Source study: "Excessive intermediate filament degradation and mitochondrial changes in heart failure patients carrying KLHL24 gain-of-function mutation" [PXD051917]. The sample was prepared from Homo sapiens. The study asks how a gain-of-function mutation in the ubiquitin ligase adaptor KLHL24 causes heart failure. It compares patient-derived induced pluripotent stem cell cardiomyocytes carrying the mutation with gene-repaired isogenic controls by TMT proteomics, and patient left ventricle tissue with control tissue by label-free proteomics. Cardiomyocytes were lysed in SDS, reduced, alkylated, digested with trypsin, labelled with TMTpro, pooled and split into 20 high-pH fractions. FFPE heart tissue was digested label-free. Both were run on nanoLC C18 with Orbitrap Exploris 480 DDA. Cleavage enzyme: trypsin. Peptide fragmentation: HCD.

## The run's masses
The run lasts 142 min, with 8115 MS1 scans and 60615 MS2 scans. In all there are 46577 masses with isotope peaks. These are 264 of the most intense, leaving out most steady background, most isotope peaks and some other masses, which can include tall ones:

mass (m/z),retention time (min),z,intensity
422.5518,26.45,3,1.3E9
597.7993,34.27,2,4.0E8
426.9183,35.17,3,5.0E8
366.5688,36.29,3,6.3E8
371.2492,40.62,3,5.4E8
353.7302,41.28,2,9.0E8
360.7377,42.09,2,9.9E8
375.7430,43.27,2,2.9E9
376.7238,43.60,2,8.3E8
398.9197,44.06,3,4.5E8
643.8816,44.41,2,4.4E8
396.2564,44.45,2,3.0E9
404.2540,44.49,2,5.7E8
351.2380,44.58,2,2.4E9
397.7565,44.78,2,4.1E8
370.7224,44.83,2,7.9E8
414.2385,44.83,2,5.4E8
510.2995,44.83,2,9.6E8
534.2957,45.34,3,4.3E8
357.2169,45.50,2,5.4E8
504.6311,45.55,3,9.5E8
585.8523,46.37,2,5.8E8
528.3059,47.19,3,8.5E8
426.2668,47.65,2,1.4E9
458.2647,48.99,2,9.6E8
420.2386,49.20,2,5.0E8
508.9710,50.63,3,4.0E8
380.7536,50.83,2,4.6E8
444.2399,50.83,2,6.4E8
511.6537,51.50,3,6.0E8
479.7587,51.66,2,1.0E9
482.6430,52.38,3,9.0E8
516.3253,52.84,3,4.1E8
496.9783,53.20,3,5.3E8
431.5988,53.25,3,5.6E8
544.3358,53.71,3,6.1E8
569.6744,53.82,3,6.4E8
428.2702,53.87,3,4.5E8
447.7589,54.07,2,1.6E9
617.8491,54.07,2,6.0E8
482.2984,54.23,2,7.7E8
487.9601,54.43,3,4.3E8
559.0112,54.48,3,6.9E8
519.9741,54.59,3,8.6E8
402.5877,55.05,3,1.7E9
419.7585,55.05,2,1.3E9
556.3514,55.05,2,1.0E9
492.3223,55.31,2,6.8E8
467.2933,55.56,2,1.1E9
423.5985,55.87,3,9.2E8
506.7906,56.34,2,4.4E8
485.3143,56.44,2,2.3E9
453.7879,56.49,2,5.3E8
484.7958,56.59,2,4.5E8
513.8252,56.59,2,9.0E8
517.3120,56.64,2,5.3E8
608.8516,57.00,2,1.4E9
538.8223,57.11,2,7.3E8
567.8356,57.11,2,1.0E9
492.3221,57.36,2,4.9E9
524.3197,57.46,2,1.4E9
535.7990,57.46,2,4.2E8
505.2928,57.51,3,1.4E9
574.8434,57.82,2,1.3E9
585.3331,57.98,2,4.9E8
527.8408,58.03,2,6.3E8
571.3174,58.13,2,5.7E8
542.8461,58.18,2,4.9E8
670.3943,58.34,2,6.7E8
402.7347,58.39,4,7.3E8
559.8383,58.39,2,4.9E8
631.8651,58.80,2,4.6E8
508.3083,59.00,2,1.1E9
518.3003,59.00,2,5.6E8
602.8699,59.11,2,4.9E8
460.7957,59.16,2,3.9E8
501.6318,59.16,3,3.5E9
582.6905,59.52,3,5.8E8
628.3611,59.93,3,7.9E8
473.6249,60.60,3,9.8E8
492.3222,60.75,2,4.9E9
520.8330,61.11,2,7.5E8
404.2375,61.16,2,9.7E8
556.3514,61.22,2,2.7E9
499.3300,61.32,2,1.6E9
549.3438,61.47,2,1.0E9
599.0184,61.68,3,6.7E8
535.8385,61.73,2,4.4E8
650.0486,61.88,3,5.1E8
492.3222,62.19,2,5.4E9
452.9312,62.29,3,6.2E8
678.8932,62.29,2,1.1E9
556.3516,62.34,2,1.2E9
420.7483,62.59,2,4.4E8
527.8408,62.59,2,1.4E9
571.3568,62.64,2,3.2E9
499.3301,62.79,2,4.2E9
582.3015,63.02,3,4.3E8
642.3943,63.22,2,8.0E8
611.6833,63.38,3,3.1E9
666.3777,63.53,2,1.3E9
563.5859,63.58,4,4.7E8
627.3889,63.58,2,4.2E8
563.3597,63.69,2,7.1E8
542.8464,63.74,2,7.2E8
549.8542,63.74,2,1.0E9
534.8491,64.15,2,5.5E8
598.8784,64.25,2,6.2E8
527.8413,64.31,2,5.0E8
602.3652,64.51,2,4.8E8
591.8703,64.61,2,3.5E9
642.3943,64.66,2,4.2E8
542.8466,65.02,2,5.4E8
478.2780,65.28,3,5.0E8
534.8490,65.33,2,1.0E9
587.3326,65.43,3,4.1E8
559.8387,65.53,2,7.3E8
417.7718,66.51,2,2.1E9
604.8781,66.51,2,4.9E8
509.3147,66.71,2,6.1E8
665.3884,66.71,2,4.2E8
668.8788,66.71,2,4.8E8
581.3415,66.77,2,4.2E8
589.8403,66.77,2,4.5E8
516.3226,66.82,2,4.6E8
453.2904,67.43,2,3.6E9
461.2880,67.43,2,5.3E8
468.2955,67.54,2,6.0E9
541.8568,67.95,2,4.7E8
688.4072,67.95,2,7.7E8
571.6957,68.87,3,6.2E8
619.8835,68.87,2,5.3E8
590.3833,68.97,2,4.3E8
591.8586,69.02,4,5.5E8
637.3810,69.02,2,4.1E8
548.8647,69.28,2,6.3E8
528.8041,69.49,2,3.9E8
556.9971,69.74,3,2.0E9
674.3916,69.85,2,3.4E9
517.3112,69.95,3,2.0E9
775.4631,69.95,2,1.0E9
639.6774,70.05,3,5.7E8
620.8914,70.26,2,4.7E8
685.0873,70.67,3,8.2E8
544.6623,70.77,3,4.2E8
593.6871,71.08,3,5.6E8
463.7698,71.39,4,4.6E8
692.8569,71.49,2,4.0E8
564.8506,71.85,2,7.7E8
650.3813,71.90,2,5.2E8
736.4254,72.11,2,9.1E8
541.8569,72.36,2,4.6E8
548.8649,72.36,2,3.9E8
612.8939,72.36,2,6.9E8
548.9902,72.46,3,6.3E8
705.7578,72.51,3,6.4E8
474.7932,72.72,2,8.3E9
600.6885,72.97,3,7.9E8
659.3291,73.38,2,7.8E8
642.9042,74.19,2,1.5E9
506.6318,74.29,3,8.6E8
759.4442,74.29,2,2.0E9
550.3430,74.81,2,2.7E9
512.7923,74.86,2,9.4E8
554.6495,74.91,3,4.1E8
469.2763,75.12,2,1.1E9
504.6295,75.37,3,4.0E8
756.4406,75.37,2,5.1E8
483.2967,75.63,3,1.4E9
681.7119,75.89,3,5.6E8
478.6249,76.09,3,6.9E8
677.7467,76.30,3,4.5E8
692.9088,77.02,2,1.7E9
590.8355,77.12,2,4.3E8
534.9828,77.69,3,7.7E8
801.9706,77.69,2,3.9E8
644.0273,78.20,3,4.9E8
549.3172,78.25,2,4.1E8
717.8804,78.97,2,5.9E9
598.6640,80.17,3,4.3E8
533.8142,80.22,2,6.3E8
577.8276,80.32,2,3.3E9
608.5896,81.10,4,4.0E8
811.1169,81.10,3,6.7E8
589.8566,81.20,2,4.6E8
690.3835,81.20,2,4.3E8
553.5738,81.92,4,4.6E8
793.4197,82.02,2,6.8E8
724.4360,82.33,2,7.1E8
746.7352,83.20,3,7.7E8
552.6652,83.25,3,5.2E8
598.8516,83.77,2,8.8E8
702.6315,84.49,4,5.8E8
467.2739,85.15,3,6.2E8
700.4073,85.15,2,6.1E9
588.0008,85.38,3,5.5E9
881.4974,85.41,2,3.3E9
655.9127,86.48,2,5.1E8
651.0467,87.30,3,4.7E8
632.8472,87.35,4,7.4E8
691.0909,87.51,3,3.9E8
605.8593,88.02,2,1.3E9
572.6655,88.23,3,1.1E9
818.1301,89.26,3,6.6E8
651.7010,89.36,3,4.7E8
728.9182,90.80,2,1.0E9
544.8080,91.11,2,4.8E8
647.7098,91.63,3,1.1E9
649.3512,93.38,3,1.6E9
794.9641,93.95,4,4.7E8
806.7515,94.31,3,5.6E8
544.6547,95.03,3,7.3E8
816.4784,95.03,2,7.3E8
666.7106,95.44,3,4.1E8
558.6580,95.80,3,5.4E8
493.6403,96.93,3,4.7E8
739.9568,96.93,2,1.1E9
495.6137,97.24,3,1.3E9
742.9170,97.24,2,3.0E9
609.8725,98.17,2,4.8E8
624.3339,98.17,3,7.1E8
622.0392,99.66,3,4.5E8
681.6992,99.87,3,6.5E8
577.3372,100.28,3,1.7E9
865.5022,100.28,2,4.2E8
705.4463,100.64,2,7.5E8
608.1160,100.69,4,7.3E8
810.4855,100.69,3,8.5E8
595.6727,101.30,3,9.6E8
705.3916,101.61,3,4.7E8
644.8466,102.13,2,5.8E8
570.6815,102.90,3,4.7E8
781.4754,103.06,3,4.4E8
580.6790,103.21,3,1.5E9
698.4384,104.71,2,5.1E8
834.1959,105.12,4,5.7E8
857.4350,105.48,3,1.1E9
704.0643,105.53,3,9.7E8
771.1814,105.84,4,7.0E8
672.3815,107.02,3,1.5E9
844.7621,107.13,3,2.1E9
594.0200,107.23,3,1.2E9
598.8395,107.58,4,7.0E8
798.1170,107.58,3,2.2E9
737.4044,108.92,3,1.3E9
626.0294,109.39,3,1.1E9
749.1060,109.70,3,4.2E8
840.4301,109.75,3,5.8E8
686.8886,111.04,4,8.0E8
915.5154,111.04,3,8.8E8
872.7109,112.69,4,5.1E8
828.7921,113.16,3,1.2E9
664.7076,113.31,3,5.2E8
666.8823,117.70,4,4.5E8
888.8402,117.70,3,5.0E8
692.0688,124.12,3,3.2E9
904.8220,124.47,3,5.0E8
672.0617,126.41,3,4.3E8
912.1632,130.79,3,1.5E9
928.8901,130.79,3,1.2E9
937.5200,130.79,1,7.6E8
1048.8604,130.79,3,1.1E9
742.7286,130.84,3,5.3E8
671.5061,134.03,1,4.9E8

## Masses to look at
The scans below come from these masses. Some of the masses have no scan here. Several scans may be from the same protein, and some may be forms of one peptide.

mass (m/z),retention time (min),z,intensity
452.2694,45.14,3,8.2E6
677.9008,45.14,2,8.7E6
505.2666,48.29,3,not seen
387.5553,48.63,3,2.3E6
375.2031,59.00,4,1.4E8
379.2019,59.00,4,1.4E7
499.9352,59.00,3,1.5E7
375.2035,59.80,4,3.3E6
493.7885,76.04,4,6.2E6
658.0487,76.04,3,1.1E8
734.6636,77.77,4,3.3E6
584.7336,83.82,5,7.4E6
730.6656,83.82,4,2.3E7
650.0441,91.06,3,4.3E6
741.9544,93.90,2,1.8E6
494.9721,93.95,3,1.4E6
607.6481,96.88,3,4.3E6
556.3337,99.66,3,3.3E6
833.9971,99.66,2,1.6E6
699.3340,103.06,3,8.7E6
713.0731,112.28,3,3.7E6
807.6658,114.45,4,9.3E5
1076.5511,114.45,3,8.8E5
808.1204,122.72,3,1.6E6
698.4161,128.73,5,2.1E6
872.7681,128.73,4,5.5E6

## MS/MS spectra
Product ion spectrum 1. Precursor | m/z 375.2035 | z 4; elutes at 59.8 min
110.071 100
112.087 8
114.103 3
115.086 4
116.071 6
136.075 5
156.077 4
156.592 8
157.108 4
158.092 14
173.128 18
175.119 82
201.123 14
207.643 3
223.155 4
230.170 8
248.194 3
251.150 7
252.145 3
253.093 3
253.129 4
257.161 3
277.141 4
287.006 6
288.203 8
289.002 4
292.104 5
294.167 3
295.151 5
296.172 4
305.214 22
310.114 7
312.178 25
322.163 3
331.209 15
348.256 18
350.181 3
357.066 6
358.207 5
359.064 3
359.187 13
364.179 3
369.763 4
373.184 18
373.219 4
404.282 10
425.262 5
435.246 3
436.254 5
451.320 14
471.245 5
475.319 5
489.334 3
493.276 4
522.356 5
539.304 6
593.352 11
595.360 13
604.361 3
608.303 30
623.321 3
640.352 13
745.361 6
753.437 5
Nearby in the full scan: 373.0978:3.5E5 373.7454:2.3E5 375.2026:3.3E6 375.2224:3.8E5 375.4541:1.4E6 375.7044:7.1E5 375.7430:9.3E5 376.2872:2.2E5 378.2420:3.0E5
Annotation: 110.071: immonium H; 175.119: y1; 608.303: b3; 312.178: y2; 305.214: tag ion; 373.184: b4^2; 158.092: y1-NH3; 640.352: y5; 112.087: immonium R-NH3; 156.592: y2^2; 310.114: GDH internal; 251.150: HL internal; 745.361: b4; 539.304: y4; 753.437: y6; 425.262: y3; 471.245: b6-H2O^2; 436.254: b1; 295.151: y2-NH3; 223.155: HL-CO internal; 493.276: b2; 157.108: y1-H2O; 294.167: y2-H2O; 253.093: DH internal; 623.321: y5-NH3; 364.179: b4-H2O^2
Candidates:
- (+304.21)-MGDHLTNLHR	0.99
Protein: Ferritin light chain (FTL, P02792)

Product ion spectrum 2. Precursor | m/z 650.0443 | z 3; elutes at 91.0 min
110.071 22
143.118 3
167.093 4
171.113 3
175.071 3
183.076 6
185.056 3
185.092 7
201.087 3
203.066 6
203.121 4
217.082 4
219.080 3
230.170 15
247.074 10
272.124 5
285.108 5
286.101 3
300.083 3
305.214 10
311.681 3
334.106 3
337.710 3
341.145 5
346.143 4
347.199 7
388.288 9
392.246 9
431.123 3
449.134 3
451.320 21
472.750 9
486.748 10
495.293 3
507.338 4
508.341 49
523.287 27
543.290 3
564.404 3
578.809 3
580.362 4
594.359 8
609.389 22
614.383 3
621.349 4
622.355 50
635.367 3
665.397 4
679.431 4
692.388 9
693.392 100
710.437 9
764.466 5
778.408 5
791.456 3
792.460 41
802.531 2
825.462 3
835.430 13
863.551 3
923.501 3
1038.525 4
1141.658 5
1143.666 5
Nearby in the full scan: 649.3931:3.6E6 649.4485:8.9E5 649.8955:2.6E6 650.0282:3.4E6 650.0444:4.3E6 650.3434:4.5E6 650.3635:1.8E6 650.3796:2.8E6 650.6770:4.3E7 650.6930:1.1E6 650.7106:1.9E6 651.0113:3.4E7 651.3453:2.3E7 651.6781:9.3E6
Annotation: 110.071: immonium H; 451.320: y1; 835.430: b5; 305.214: tag ion; 486.748: b6^2; 778.408: b4; 580.362: y2; 679.431: y3; 543.290: b7^2; 578.809: b8^2; 863.551: y5
Candidates:
- (+304.21)-AC(+57.02)LEGHLAIVEK(+304.21)	0.90
Protein: Ankyrin repeat domain-containing protein 1 (ANKRD1, Q15327)
Likely co-fragmented peptide: (+304.21)-SMVAVMDSDTTGK(+304.21) (3+, m/z 650.68): 508.341: y2; 523.287: b2; 609.389: y3; 622.355: b3; 693.392: b4; 710.437: y4; 792.460: b5; 825.462: y5; 923.501: b6; 1038.525: b7

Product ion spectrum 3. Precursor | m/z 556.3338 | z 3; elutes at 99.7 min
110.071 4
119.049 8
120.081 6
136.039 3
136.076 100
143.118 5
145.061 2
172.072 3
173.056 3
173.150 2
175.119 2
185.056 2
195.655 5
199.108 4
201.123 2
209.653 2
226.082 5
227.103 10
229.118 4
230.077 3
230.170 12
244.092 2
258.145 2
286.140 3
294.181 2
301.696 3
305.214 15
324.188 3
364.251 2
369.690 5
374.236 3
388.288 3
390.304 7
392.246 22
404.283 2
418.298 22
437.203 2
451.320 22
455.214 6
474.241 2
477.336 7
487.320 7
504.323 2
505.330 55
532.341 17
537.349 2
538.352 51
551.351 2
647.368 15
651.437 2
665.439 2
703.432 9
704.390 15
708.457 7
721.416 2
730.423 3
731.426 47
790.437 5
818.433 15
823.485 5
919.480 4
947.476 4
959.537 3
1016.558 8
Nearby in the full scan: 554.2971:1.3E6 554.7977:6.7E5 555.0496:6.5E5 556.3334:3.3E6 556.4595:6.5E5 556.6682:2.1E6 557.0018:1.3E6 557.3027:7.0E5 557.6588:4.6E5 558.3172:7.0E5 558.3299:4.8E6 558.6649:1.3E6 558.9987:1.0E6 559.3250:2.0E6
Annotation: 505.330: b2; 538.352: y2; 731.426: b4; 451.320: y1; 392.246: b1; 305.214: tag ion; 703.432: a4; 1016.558: b7; 487.320: b2-H2O; 477.336: a2; 708.457: y4; 455.214: PEID internal; 823.485: y5; 959.537: b6; 286.140: IDG internal; 651.437: y3; 258.145: GLS internal; 364.251: a1
Candidates:
- (+304.21)-SLPEIDGLSK(+304.21)	0.99
Protein: Calcium-dependent secretion activator 1 (CADPS, Q9ULU8) (or a close relative)

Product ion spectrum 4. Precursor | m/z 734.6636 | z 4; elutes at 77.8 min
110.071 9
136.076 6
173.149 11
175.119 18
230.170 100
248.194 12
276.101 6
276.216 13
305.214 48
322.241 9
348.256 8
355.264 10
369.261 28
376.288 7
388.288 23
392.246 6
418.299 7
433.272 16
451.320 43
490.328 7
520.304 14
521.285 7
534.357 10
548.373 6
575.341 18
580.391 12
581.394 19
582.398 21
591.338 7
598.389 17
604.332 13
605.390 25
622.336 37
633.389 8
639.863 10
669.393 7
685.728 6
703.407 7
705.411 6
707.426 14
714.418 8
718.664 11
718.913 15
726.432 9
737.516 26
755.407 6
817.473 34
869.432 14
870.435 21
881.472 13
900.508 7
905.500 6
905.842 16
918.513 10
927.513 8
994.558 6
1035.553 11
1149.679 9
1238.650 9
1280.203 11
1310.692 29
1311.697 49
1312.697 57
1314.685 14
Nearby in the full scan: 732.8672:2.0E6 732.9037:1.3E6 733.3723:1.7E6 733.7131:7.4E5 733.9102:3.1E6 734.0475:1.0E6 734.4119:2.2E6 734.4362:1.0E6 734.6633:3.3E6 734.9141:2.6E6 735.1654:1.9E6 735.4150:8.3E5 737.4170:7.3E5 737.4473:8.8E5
Annotation: 305.214: tag ion; 451.320: y1; 817.473: y5-CH4SO; 369.261: b1^2; 737.516: b1; 605.390: y3-CH4SO; 575.341: b5^2; 718.913: parent-CH4SO^4 isotope; 881.472: y5; 718.664: parent-CH4SO^4; 639.863: b6^2; 534.357: y2-CH4SO; 1149.679: b5; 669.393: y3; 685.728: b10^3
Candidates:
- (+304.21)-K(+304.21)PAEDEWGK(+304.21)TPDAM(+15.99)K(+304.21)	0.90
Protein: Ferritin light chain (FTL, P02792)

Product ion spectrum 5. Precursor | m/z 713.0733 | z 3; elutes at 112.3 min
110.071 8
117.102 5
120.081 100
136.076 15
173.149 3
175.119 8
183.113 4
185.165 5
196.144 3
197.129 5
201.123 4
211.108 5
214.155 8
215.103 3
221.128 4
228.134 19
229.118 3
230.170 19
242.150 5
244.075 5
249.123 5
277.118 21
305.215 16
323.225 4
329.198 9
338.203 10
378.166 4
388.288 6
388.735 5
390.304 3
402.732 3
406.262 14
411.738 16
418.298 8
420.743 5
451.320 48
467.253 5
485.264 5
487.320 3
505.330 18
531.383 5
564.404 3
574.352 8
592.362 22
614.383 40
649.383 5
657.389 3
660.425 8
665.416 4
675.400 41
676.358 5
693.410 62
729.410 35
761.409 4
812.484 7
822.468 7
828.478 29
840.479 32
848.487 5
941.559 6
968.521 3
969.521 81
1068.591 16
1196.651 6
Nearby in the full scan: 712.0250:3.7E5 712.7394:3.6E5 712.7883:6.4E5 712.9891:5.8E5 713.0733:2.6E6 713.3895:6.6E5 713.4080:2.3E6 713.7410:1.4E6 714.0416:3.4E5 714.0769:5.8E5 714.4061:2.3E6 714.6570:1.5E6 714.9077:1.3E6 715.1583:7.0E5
Annotation: 120.081: immonium F; 969.521: b6; 693.410: b4; 451.320: y1; 675.400: b4-H2O; 614.383: y2; 729.410: y3; 840.479: b5; 828.478: y4; 592.362: b3; 277.118: FE internal; 228.134: VQ internal; 505.330: b2; 1068.591: b7; 305.215: tag ion; 136.076: immonium Y; 406.262: b1; 214.155: QI-CO internal; 574.352: b3-H2O; 822.468: b5-H2O; 812.484: a5; 1196.651: b8; 941.559: y5; 249.123: TF internal; 211.108: EV-H2O internal; 242.150: QI internal; 665.416: a4; 221.128: TF-CO internal; 378.166: TFE internal; 201.123: EV-CO internal; 215.103: VD internal; 487.320: b2-H2O; 229.118: EV internal
Candidates:
- (+304.21)-TVSTFEVQIVDYK(+304.21)	0.99
Protein: EGF domain-specific O-linked N-acetylglucosamine transferase (EOGT, Q5NDL2)

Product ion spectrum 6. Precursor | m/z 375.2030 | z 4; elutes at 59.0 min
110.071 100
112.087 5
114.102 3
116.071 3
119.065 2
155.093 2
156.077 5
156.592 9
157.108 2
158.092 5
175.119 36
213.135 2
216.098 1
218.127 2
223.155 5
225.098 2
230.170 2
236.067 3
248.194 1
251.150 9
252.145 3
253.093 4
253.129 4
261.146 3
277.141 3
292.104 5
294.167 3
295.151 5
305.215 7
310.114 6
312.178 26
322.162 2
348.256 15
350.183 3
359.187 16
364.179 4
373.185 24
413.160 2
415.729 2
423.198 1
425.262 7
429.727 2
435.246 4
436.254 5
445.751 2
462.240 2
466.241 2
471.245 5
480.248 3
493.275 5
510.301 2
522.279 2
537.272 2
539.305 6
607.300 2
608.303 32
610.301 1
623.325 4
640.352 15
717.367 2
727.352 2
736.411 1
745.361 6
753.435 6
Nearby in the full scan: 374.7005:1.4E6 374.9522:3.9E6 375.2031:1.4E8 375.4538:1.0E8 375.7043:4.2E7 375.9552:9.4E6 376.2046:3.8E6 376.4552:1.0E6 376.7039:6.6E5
The same precursor as scan 1. The peaks in common include scan 1's b4^2, y1, y2, y2^2, y3, y4, y5 and y6.
Annotation: 110.071: immonium H; 175.119: y1; 608.303: b3; 312.178: y2; 373.185: b4^2; 640.352: y5; 156.592: y2^2; 251.150: HL internal; 305.215: tag ion; 425.262: y3; 539.305: y4; 310.114: GDH internal; 753.435: y6; 745.361: b4; 158.092: y1-NH3; 471.245: b6-H2O^2; 223.155: HL-CO internal; 112.087: immonium R-NH3; 436.254: b1; 493.275: b2; 295.151: y2-NH3; 364.179: b4-H2O^2; 253.093: DH internal; 623.325: y5-NH3; 294.167: y2-H2O; 480.248: b6^2; 727.352: b4-H2O; 213.135: y3^2; 157.108: y1-H2O; 429.727: b5^2; 522.279: y4-NH3; 466.241: HLTN internal; 537.272: b7^2; 717.367: a4; 445.751: y7^2; 225.098: DH-CO internal; 423.198: GDHL internal; 736.411: y6-NH3; 216.098: TN internal
Candidates:
- (+304.21)-MGDHLTNLHR	0.99
Protein: Ferritin light chain (FTL, P02792)

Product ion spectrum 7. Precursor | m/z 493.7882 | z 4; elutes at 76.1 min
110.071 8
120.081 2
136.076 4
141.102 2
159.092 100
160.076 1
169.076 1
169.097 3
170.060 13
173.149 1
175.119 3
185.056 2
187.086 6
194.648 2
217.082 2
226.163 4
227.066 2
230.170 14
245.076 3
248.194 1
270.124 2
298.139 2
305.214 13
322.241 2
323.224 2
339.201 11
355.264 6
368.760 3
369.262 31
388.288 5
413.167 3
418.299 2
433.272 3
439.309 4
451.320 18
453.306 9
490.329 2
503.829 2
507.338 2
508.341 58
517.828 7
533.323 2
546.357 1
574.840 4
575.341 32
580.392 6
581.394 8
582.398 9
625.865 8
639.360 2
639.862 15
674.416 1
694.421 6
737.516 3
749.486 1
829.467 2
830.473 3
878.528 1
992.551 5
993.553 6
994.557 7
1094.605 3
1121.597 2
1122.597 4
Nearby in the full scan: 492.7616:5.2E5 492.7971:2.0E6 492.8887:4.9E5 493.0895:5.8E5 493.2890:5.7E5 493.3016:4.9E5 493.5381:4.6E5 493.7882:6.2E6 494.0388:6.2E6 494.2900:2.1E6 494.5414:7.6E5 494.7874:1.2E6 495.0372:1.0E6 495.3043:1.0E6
Against scan 4, the neutral mass is about 963.50 Da lighter. Recurring here: scan 4's b1, b1^2, b5^2, b6^2 and y1.
Annotation: 159.092: immonium W; 508.341: y2; 575.341: b5^2; 369.262: b1^2; 451.320: y1; 639.862: b6^2; 305.214: tag ion; 339.201: y3-NH3^2; 453.306: b3^2; 517.828: b4^2; 694.421: y3; 226.163: y1^2; 245.076: ED internal; 413.167: PAED internal; 169.097: PA internal; 737.516: b1; 227.066: ED-H2O internal; 141.102: PA-CO internal; 298.139: PAE internal; 490.329: y2-H2O; 217.082: ED-CO internal
Candidates:
- (+304.21)-K(+304.21)PAEDEWGK(+304.21)	0.99
Protein: Ferritin light chain (FTL, P02792)

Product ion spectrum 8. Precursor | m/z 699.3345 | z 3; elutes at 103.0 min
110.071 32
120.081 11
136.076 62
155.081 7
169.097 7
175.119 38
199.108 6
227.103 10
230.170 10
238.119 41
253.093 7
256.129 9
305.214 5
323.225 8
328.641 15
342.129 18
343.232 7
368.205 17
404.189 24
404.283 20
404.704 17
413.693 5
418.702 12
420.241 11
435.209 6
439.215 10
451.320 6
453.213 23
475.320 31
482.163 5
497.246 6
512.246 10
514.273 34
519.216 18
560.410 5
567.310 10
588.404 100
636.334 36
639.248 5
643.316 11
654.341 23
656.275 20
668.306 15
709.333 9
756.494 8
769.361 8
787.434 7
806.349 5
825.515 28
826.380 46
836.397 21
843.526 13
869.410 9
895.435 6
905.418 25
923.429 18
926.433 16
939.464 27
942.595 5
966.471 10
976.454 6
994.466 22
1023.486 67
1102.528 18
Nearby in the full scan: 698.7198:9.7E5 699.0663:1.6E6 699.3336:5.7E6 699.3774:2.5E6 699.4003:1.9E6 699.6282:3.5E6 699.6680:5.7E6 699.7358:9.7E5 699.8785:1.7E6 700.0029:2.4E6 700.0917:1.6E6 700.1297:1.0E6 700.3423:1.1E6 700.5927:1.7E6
Annotation: no assignments
Candidates: not identified

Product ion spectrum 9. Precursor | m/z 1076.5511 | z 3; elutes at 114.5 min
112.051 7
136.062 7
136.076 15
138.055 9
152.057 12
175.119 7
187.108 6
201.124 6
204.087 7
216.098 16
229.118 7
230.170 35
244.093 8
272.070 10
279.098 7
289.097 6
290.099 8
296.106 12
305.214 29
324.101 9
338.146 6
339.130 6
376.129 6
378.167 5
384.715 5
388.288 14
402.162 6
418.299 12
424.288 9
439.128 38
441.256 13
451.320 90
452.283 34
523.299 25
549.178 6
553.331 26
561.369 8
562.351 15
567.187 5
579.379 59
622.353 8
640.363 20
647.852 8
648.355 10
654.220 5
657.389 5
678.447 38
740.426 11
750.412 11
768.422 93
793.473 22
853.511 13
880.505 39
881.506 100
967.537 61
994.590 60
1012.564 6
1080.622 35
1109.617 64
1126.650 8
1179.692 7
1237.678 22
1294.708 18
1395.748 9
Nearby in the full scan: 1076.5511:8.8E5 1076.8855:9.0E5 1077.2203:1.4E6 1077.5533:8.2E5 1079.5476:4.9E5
Annotation: 881.506: b5; 768.422: b4; 451.320: y1; 1109.617: b7; 967.537: y6; 994.590: b6; 579.379: y2; 880.505: y5; 678.447: y3; 439.128: C(+57.02)YD internal; 1080.622: y7; 452.283: b1; 305.214: tag ion; 553.331: b2; 793.473: y4; 1237.678: b8; 640.363: b3; 1294.708: b9; 216.098: SQ internal; 136.076: immonium Y; 562.351: y2-NH3; 853.511: a5; 296.106: C(+57.02)Y-CO internal; 740.426: a4; 750.412: b4-H2O; 324.101: C(+57.02)Y internal; 424.288: a1; 1395.748: b10; 244.093: DQ internal; 290.099: SSD internal; 622.353: b3-H2O; 561.369: y2-H2O; 279.098: YD internal; 1179.692: y8; 229.118: LD internal; 376.129: SQC(+57.02) internal; 201.124: LS internal; 289.097: QC(+57.02) internal; 402.162: DQGT internal; 378.167: YDV internal; 567.187: QC(+57.02)YD internal
Candidates:
- (+304.21)-FTSQLLDQGTSQC(+57.02)YDVLSSDVQK(+304.21)	0.99
Protein: Dihydroxyacetone phosphate acyltransferase (GNPAT, O15228)

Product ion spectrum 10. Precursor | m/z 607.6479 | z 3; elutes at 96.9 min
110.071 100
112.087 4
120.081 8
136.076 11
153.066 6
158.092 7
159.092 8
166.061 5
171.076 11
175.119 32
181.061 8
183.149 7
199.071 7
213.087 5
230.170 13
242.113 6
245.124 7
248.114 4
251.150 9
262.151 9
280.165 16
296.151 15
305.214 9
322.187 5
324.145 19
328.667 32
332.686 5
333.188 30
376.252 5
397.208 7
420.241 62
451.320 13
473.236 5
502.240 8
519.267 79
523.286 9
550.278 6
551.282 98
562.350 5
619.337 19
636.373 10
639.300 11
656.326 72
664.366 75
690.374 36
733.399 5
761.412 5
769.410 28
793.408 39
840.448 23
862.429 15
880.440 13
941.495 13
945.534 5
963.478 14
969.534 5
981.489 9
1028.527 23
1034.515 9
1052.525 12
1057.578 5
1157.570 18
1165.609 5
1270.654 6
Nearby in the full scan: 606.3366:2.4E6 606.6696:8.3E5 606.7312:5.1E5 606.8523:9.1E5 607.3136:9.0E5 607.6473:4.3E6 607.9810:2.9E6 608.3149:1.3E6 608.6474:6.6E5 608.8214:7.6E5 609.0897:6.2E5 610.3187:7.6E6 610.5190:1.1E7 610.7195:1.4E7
Annotation: 110.071: immonium H; 551.282: b2; 519.267: y4; 664.366: b3; 656.326: y5; 420.241: b1; 793.408: b4; 328.667: y5^2; 175.119: y1; 333.188: y3; 769.410: y6; 840.448: y7; 1028.527: y9; 324.145: HW internal; 1157.570: y10; 862.429: b5-H2O; 296.151: HW-CO internal; 963.478: b6-H2O; 941.495: y8; 880.440: b5; 1052.525: b7; 639.300: y5-NH3; 636.373: a3; 251.150: IH internal; 305.214: tag ion; 981.489: b6; 1034.515: b7-H2O; 523.286: a2; 262.151: y2; 502.240: y4-NH3; 159.092: immonium W; 158.092: y1-NH3; 245.124: y2-NH3; 1270.654: y11; 322.187: AIH internal; 1165.609: b8; 112.087: immonium R-NH3
Candidates:
- (+304.21)-DMLESTAIHWASR	0.99
Protein: Ankyrin repeat domain-containing protein 1 (ANKRD1, Q15327)

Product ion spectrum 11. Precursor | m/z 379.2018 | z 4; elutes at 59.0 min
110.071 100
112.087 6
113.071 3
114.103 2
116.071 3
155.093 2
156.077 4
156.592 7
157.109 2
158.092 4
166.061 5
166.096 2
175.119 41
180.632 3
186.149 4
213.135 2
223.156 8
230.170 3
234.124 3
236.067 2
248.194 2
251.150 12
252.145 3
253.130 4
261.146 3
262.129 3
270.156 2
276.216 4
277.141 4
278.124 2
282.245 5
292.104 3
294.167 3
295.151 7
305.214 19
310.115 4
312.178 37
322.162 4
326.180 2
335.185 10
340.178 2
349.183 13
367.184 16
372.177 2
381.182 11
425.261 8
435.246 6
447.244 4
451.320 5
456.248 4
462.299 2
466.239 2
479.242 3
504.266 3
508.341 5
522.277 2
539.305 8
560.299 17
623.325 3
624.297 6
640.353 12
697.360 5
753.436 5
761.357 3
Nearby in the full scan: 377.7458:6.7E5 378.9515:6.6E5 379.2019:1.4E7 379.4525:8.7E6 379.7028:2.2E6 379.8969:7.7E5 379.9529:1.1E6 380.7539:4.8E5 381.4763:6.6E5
Relative to scan 1, the neutral mass is about 15.99 Da heavier. The peaks in common include scan 1's y1, y2, y2^2, y3, y4, y5 and y6. Moved by the same mass, divided by the ion's charge: scan 1's b3 to 624.297, b4 to 761.357, b4^2 to 381.182.
Annotation: 110.071: immonium H; 175.119: y1; 312.178: y2; 305.214: tag ion; 560.299: b3-CH4SO; 640.353: y5; 251.150: HL internal; 381.182: b4^2; 425.261: y3; 539.305: y4; 223.156: HL-CO internal; 295.151: y2-NH3; 156.592: y2^2; 624.297: b3; 112.087: immonium R-NH3; 753.436: y6; 697.360: b4-CH4SO; 158.092: y1-NH3; 310.115: GDH internal; 479.242: b6-H2O^2; 294.167: y2-H2O; 761.357: b4; 623.325: y5-NH3; 522.277: y4-NH3; 213.135: y3^2; 270.156: y4^2; 157.109: y1-H2O; 372.177: b4-H2O^2; 466.239: HLTN internal
Candidates:
- (+304.21)-M(+15.99)GDHLTNLHR	0.99
Protein: Ferritin light chain (FTL, P02792)

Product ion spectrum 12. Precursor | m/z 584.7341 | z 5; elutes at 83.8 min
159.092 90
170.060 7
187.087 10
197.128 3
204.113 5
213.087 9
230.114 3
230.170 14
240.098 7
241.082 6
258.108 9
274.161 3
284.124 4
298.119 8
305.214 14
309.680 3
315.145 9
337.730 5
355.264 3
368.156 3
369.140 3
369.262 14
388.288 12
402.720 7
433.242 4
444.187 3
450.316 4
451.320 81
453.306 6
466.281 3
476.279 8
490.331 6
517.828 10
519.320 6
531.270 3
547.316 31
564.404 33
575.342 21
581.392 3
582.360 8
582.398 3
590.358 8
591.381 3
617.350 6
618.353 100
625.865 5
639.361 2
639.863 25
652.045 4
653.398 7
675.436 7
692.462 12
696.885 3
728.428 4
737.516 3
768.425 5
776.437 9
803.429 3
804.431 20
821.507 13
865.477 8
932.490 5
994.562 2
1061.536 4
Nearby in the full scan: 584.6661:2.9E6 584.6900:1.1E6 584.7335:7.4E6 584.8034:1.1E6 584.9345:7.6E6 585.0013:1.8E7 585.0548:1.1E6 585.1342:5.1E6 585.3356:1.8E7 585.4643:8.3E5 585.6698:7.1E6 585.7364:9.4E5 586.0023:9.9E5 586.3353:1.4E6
Against scan 4, this peptide measures about 15.99 Da lighter. Shared peaks include scan 4's b1, b1^2, b5^2, b6^2 and y1. Moved by the same mass: scan 4's y3 to 653.398, y5 to 865.477.
Annotation: 159.092: immonium W; 451.320: y1; 639.863: b6^2; 575.342: b5^2; 369.262: b1^2; 305.214: tag ion; 517.828: b4^2; 865.477: y5; 582.360: y2; 653.398: y3; 453.306: b3^2; 768.425: y4; 284.124: PDA internal; 433.242: y5^2; 728.428: y8^2; 652.045: b9^3; 591.381: GK(+304.21)T internal; 737.516: b1
Candidates:
- (+304.21)-K(+304.21)PAEDEWGK(+304.21)TPDAMK(+304.21)	0.99
Protein: Ferritin light chain (FTL, P02792)

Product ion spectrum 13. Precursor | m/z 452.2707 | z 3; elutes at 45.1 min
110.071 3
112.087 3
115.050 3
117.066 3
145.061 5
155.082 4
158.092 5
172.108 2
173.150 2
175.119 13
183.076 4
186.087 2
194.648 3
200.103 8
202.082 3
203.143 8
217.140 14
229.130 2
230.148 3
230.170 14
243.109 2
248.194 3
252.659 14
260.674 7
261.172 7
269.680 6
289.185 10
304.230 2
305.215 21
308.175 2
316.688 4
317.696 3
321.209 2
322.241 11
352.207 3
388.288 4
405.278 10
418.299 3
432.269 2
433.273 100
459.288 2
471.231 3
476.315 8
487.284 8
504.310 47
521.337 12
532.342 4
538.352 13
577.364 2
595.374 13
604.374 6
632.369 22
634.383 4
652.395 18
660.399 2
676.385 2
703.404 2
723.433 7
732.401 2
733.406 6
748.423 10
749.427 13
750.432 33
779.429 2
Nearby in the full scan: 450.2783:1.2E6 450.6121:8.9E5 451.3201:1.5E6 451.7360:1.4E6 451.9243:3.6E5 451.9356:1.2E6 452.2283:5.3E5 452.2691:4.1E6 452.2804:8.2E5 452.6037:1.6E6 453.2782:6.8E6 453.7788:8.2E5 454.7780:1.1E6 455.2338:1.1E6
Annotation: 433.273: b1; 504.310: b2; 632.369: b3; 305.215: tag ion; 652.395: y4; 538.352: y2; 595.374: y3; 405.278: a1; 289.185: y3-H2O^2; 200.103: AQ internal; 487.284: b2-NH3; 476.315: a2; 723.433: y5; 260.674: y2-H2O^2; 604.374: a3; 269.680: y2^2; 145.061: GS internal; 634.383: y4-H2O; 317.696: y4-H2O^2; 115.050: GG internal; 117.066: GS-CO internal; 202.082: GGS internal; 186.087: AGG internal; 172.108: AQ-CO internal; 703.404: b4; 577.364: y3-H2O
Candidates:
- (+304.21)-QAQAGGSK(+304.21)	0.99
Protein: Zinc finger CCCH domain-containing protein 15 (ZC3H15, Q8WU90)

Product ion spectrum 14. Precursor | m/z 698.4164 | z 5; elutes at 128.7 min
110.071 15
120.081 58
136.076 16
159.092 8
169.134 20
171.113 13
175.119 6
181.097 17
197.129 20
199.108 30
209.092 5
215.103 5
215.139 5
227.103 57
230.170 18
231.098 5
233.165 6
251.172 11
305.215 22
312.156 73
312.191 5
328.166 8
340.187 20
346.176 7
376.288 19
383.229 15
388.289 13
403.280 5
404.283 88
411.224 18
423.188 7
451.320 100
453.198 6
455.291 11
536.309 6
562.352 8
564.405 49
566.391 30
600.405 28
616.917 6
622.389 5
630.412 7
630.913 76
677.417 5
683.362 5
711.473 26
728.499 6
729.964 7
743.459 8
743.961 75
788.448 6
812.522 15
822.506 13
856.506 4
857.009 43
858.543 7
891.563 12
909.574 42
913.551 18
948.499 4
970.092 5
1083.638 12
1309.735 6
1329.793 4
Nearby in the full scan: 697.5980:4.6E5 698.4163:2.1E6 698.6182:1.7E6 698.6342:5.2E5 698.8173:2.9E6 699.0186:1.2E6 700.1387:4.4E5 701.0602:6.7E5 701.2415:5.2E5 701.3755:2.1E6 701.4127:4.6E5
Annotation: 451.320: y1; 404.283: b1; 630.913: b6^2; 743.961: b8^2; 312.156: PVD internal; 120.081: immonium F; 227.103: EP internal; 564.405: y2; 857.009: b10^2; 909.574: y5; 566.391: b5^2; 199.108: PT internal; 600.405: b3; 711.473: y3; 305.215: tag ion; 169.134: PV-CO internal; 340.187: PEI internal; 197.129: PV internal; 376.288: a1; 913.551: b11^2; 411.224: PVDV internal; 181.097: PT-H2O internal; 812.522: y4; 171.113: PT-CO internal; 891.563: y5-H2O; 455.291: y5^2; 562.352: K(+304.21)E internal; 328.166: PTF-H2O internal; 346.176: PTF internal; 453.198: EPEP internal; 728.499: PVVK(+304.21) internal; 788.448: K(+304.21)EPE internal; 231.098: TE internal; 683.362: PEIITE internal; 209.092: EP-H2O internal; 215.103: VD internal; 215.139: IT internal; 970.092: b12^2
Candidates:
- (+304.21)-VPVVK(+304.21)EPEPEIITEPVDVPTFLK(+304.21)	0.99
Protein: Ankyrin repeat domain-containing protein 1 (ANKRD1, Q15327)

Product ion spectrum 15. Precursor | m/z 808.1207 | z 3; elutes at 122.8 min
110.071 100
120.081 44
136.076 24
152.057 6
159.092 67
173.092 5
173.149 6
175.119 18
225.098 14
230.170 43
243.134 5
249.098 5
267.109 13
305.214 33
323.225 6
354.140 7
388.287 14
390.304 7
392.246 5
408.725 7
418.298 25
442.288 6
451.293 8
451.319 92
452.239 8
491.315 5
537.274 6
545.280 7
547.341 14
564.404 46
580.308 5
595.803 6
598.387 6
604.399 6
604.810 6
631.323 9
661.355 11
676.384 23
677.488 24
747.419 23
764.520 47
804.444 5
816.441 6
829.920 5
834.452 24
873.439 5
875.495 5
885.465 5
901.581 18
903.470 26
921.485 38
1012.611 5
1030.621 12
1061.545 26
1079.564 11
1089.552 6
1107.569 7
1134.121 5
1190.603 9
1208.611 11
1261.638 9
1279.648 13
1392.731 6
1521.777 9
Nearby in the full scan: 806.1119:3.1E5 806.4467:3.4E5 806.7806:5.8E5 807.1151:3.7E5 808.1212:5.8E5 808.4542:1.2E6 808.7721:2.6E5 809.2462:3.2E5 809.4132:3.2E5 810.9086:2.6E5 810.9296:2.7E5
Annotation: 110.071: immonium H; 451.319: y1; 159.092: immonium W; 764.520: y4; 564.404: y2; 921.485: b6; 305.214: tag ion; 903.470: b6-H2O; 418.298: b1; 677.488: y3; 834.452: b5; 676.384: b3; 747.419: b4; 901.581: y5; 225.098: HS internal; 547.341: b2; 1279.648: b9; 267.109: EH internal; 1030.621: y6; 1208.611: b8; 1079.564: a7; 1521.777: b11; 1190.603: b8-H2O; 1261.638: b9-H2O; 451.293: y5^2; 1107.569: b7; 354.140: EHS internal; 390.304: a1; 816.441: b5-H2O; 442.288: y5-H2O^2; 1089.552: b7-H2O; 1392.731: b10; 173.092: TA internal; 243.134: IE internal; 249.098: EH-H2O internal; 829.920: b12^2; 873.439: b13^2; 1012.611: y6-H2O
Candidates:
- (+304.21)-LEEASSWTAIEHSLLK(+304.21)	0.99
Protein: Mediator of RNA polymerase II transcription subunit 24 (MED24, O75448)

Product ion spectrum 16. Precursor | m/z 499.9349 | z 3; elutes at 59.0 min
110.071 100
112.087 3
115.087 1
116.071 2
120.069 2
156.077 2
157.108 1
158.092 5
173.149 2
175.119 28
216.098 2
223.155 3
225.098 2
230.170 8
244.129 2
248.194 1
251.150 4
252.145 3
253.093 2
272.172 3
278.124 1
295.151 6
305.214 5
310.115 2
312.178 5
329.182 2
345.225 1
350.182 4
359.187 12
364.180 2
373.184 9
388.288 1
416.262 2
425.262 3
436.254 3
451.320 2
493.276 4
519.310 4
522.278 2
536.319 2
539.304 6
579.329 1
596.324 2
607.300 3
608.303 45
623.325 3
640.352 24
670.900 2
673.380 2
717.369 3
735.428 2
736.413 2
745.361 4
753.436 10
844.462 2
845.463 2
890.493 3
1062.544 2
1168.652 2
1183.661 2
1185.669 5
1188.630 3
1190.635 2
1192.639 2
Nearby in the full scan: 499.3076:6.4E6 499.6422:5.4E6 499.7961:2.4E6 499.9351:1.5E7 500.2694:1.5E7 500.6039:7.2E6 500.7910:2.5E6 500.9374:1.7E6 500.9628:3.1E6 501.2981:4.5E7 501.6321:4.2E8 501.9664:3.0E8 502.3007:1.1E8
Same neutral mass as scan 6, at another charge and at about the same time. Recurring here: that scan's b4, b4^2, y1, y2, y3, y4, y5 and y6.
Annotation: 110.071: immonium H; 608.303: b3; 175.119: y1; 640.352: y5; 753.436: y6; 373.184: b4^2; 539.304: y4; 295.151: y2-NH3; 158.092: y1-NH3; 312.178: y2; 305.214: tag ion; 251.150: HL internal; 493.276: b2; 745.361: b4; 436.254: b1; 223.155: HL-CO internal; 890.493: y7; 623.325: y5-NH3; 425.262: y3; 717.369: a4; 112.087: immonium R-NH3; 1062.544: y9; 216.098: TN internal; 225.098: DH-CO internal; 736.413: y6-NH3; 522.278: y4-NH3; 253.093: DH internal; 310.115: GDH internal; 329.182: LTN internal; 364.180: b4-H2O^2; 735.428: y6-H2O; 157.108: y1-H2O
Candidates:
- (+304.21)-MGDHLTNLHR	0.99
Protein: Ferritin light chain (FTL, P02792)

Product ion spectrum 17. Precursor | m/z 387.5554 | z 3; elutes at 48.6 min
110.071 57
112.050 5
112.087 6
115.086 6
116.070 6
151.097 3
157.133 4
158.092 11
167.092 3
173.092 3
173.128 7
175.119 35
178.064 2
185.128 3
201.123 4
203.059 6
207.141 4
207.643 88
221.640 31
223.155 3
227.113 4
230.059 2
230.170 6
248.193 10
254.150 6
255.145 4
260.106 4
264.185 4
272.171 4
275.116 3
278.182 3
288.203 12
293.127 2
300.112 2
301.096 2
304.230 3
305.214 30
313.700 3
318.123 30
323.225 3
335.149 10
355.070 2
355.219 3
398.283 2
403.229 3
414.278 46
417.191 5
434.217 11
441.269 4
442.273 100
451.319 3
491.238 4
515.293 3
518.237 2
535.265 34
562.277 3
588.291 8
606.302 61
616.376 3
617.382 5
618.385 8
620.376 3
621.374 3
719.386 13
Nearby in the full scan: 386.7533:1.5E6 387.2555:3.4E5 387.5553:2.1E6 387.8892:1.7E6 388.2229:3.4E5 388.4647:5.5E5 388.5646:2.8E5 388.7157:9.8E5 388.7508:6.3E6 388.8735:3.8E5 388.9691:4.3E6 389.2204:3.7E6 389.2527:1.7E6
Annotation: 442.273: b1; 606.302: y5; 110.071: immonium H; 414.278: a1; 175.119: y1; 535.265: y4; 221.640: b1^2; 318.123: y2-NH3; 305.214: tag ion; 719.386: y6; 434.217: y3; 158.092: y1-NH3; 335.149: y2; 588.291: y5-H2O; 173.128: TV-CO internal; 112.087: immonium R-NH3; 417.191: y3-NH3; 260.106: VC(+57.02) internal; 201.123: TV internal; 157.133: IA-CO internal; 278.182: b2^2; 173.092: AT internal; 185.128: IA internal; 313.700: b3^2; 355.219: b4-H2O^2; 518.237: y4-NH3
Candidates:
- (+304.21)-HIATVC(+57.02)R	0.99
Protein: EGF domain-specific O-linked N-acetylglucosamine transferase (EOGT, Q5NDL2)

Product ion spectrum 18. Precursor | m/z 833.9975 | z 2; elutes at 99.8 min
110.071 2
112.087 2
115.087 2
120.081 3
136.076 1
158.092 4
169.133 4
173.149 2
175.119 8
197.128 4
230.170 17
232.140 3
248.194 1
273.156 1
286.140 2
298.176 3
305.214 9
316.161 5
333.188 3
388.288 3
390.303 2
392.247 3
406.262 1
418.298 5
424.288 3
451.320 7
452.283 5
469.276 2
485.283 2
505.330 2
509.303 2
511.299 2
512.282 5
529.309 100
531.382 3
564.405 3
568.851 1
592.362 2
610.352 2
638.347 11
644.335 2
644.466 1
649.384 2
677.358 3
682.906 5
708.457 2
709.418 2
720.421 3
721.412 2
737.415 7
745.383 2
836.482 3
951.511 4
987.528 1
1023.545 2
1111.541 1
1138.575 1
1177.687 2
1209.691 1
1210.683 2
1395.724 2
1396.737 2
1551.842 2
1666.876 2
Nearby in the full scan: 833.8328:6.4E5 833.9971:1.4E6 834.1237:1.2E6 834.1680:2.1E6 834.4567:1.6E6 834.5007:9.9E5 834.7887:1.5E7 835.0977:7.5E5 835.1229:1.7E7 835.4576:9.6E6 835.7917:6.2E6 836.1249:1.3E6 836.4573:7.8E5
The same neutral mass as scan 3, at another charge and at about the same time. Shared peaks include that scan's b1, b2, y1 and y4.
Annotation: 305.214: tag ion; 451.320: y1; 392.247: b1; 708.457: y4; 505.330: b2
Candidates:
- (+304.21)-SLPEIDGLSK(+304.21)	0.90
Protein: Calcium-dependent secretion activator 1 (CADPS, Q9ULU8) (or a close relative)

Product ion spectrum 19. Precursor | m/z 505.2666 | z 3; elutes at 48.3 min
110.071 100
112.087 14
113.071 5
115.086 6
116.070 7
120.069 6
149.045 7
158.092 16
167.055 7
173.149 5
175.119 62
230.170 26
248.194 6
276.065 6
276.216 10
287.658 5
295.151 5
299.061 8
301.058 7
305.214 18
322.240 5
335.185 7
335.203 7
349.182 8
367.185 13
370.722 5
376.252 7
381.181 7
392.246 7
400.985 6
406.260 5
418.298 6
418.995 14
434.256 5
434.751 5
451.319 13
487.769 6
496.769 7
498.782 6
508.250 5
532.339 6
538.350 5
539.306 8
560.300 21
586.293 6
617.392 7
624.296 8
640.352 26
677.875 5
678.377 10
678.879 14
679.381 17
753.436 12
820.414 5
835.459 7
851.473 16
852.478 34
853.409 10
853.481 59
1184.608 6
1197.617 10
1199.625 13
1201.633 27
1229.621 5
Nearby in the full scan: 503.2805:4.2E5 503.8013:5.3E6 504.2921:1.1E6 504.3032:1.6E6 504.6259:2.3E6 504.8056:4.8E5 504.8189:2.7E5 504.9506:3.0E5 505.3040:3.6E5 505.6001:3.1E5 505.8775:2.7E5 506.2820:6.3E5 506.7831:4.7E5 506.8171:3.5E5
The same neutral mass as scan 11, in a different charge state, but 11 min earlier. Shared peaks include scan 11's b3, b4^2, y1, y4, y5 and y6.
Annotation: 110.071: immonium H; 175.119: y1; 640.352: y5; 560.300: b3-CH4SO; 305.214: tag ion; 158.092: y1-NH3; 112.087: immonium R-NH3; 753.436: y6; 539.306: y4; 624.296: b3; 381.181: b4^2; 1184.608: b8-H2O; 295.151: y2-NH3
Candidates:
- (+304.21)-M(+15.99)GDHLTNLHR	0.99
Protein: Ferritin light chain (FTL, P02792)

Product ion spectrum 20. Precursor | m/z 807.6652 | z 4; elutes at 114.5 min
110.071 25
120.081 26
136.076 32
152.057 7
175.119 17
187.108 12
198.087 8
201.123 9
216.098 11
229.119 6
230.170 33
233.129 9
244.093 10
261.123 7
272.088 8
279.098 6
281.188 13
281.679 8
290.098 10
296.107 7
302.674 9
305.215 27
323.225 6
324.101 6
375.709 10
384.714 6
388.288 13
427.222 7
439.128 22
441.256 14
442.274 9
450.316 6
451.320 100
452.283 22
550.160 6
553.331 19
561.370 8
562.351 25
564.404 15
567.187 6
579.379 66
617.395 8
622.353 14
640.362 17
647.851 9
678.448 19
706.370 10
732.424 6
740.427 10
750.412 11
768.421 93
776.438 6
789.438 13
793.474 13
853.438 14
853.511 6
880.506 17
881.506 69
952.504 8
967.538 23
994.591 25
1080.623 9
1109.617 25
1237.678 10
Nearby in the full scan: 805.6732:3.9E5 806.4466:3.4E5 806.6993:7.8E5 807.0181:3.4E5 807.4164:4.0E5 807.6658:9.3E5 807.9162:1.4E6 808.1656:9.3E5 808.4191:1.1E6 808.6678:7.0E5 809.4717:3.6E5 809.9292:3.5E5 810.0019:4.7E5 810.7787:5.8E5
The same neutral mass as scan 9, in a different charge state and at about the same time. Shared peaks include that scan's b8, y1, y2, y3, y4, y5, y6 and y7.
Annotation: 451.320: y1; 768.421: b4; 881.506: b5; 579.379: y2; 136.076: immonium Y; 305.215: tag ion; 120.081: immonium F; 994.591: b6; 1109.617: b7; 562.351: y2-NH3; 967.538: y6; 439.128: C(+57.02)YD internal; 452.283: b1; 553.331: b2; 678.448: y3; 640.362: b3; 880.506: y5; 622.353: b3-H2O; 793.474: y4; 750.412: b4-H2O; 216.098: SQ internal; 740.427: a4; 290.098: SSD internal; 244.093: DQ internal; 1237.678: b8; 1080.623: y7; 201.123: LS internal; 561.370: y2-H2O; 198.087: SQ-H2O internal; 281.679: y2-NH3^2; 272.088: SSD-H2O internal; 296.107: C(+57.02)Y-CO internal; 229.119: LD internal; 279.098: YD internal; 324.101: C(+57.02)Y internal; 853.511: a5; 567.187: QC(+57.02)YD internal
Candidates:
- (+304.21)-FTSQLLDQGTSQC(+57.02)YDVLSSDVQK(+304.21)	0.99
Protein: Dihydroxyacetone phosphate acyltransferase (GNPAT, O15228)

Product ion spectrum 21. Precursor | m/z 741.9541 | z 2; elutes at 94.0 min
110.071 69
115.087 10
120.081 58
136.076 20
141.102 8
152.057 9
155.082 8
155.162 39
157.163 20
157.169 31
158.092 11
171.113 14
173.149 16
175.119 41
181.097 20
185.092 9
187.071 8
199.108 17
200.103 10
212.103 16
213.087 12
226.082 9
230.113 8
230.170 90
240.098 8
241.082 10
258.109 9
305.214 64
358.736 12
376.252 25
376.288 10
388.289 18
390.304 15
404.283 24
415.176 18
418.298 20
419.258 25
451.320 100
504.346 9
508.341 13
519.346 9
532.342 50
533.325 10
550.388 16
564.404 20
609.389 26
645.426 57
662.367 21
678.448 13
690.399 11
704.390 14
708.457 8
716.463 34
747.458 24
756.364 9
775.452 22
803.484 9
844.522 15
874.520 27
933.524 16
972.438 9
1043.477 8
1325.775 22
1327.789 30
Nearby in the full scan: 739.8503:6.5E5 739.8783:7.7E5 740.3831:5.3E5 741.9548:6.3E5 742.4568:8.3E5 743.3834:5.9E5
Annotation: 451.320: y1; 305.214: tag ion; 874.520: b5; 609.389: y3; 747.458: a4; 404.283: b1; 775.452: b4; 662.367: b3; 508.341: y2; 376.288: a1; 533.325: b2; 708.457: y4
Candidates:
- (+304.21)-VEELVTGK(+304.21)	0.99
Protein: Ankyrin repeat domain-containing protein 1 (ANKRD1, Q15327)

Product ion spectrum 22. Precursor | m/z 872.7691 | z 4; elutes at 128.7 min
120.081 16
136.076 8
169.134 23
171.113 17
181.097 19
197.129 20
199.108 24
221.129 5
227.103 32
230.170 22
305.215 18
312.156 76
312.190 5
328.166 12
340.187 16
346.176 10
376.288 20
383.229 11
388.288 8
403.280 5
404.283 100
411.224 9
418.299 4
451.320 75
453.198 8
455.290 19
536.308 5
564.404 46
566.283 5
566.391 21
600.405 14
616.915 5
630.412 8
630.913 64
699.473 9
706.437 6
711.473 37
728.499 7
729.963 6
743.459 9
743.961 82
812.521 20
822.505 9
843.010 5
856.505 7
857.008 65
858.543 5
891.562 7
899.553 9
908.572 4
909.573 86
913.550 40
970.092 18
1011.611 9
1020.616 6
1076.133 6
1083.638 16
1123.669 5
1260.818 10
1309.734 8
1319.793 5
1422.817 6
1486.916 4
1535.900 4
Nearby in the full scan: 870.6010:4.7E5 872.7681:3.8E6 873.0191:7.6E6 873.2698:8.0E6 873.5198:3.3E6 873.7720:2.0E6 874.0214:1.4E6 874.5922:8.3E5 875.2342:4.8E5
Same neutral mass as scan 14, in a different charge state and at about the same time. Shared peaks include scan 14's b11^2, b12^2, y1, y2, y3, y4, y5 and y5^2.
Annotation: 404.283: b1; 909.573: y5; 743.961: b8^2; 312.156: PVD internal; 451.320: y1; 857.008: b10^2; 630.913: b6^2; 564.404: y2; 913.550: b11^2; 711.473: y3; 227.103: EP internal; 199.108: PT internal; 169.134: PV-CO internal; 566.391: b5^2; 376.288: a1; 197.129: PV internal; 812.521: y4; 181.097: PT-H2O internal; 455.290: y5^2; 305.215: tag ion; 970.092: b12^2; 171.113: PT-CO internal; 340.187: PEI internal; 120.081: immonium F; 600.405: b3; 328.166: PTF-H2O internal; 1260.818: b6; 346.176: PTF internal; 699.473: b4; 411.224: PVDV internal; 1011.611: b13-H2O^2; 453.198: EPEP internal; 891.562: y5-H2O; 728.499: PVVK(+304.21) internal; 1076.133: b14-H2O^2; 1020.616: b13^2; 566.283: PEPEI internal; 1123.669: y7; 1319.793: y9; 1486.916: b8
Candidates:
- (+304.21)-VPVVK(+304.21)EPEPEIITEPVDVPTFLK(+304.21)	0.99
Protein: Ankyrin repeat domain-containing protein 1 (ANKRD1, Q15327)

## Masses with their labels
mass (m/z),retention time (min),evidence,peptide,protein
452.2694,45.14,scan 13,(+304.21)-QAQAGGSK(+304.21),ZC3H15
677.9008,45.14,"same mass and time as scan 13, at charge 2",(+304.21)-QAQAGGSK(+304.21),ZC3H15
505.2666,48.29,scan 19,(+304.21)-M(+15.99)GDHLTNLHR,FTL
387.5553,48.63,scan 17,(+304.21)-HIATVC(+57.02)R,EOGT
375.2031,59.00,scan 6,(+304.21)-MGDHLTNLHR,FTL
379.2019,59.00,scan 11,(+304.21)-M(+15.99)GDHLTNLHR,FTL
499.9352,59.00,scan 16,(+304.21)-MGDHLTNLHR,FTL
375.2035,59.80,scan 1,(+304.21)-MGDHLTNLHR,FTL
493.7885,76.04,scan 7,(+304.21)-K(+304.21)PAEDEWGK(+304.21),FTL
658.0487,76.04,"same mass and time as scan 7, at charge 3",(+304.21)-K(+304.21)PAEDEWGK(+304.21),FTL
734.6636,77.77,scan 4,(+304.21)-K(+304.21)PAEDEWGK(+304.21)TPDAM(+15.99)K(+304.21),FTL
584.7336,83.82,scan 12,(+304.21)-K(+304.21)PAEDEWGK(+304.21)TPDAMK(+304.21),FTL
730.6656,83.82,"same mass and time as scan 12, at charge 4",(+304.21)-K(+304.21)PAEDEWGK(+304.21)TPDAMK(+304.21),FTL
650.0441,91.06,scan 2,(+304.21)-AC(+57.02)LEGHLAIVEK(+304.21),ANKRD1
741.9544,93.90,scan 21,(+304.21)-VEELVTGK(+304.21),ANKRD1
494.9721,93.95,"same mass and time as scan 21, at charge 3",(+304.21)-VEELVTGK(+304.21),ANKRD1
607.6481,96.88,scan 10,(+304.21)-DMLESTAIHWASR,ANKRD1
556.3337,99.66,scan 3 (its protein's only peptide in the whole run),(+304.21)-SLPEIDGLSK(+304.21),CADPS (or a close relative) (rests on one peptide)
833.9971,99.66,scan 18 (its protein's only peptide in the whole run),(+304.21)-SLPEIDGLSK(+304.21),CADPS (or a close relative) (rests on one peptide)
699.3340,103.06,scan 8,unknown,-
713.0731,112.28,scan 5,(+304.21)-TVSTFEVQIVDYK(+304.21),EOGT
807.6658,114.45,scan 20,(+304.21)-FTSQLLDQGTSQC(+57.02)YDVLSSDVQK(+304.21),GNPAT
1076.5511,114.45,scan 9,(+304.21)-FTSQLLDQGTSQC(+57.02)YDVLSSDVQK(+304.21),GNPAT
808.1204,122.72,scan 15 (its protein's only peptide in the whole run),(+304.21)-LEEASSWTAIEHSLLK(+304.21),MED24 (rests on one peptide)
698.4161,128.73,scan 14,(+304.21)-VPVVK(+304.21)EPEPEIITEPVDVPTFLK(+304.21),ANKRD1
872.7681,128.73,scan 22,(+304.21)-VPVVK(+304.21)EPEPEIITEPVDVPTFLK(+304.21),ANKRD1

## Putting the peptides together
- Scans 1, 4, 6, 7, 11, 12, 16 and 19: 3 peptides of Ferritin light chain (FTL, P02792). These scans cover residues 84-98 and 145-154 of its 175 residues.
- Scans 2, 10, 14, 21 and 22: 4 peptides of Ankyrin repeat domain-containing protein 1 (ANKRD1, Q15327). These scans cover residues 6-13, 104-126, 160-171 and 183-195 of its 319 residues.
- Scans 5 and 17: 2 peptides of EGF domain-specific O-linked N-acetylglucosamine transferase (EOGT, Q5NDL2). These scans cover residues 56-62 and 391-403 of its 527 residues.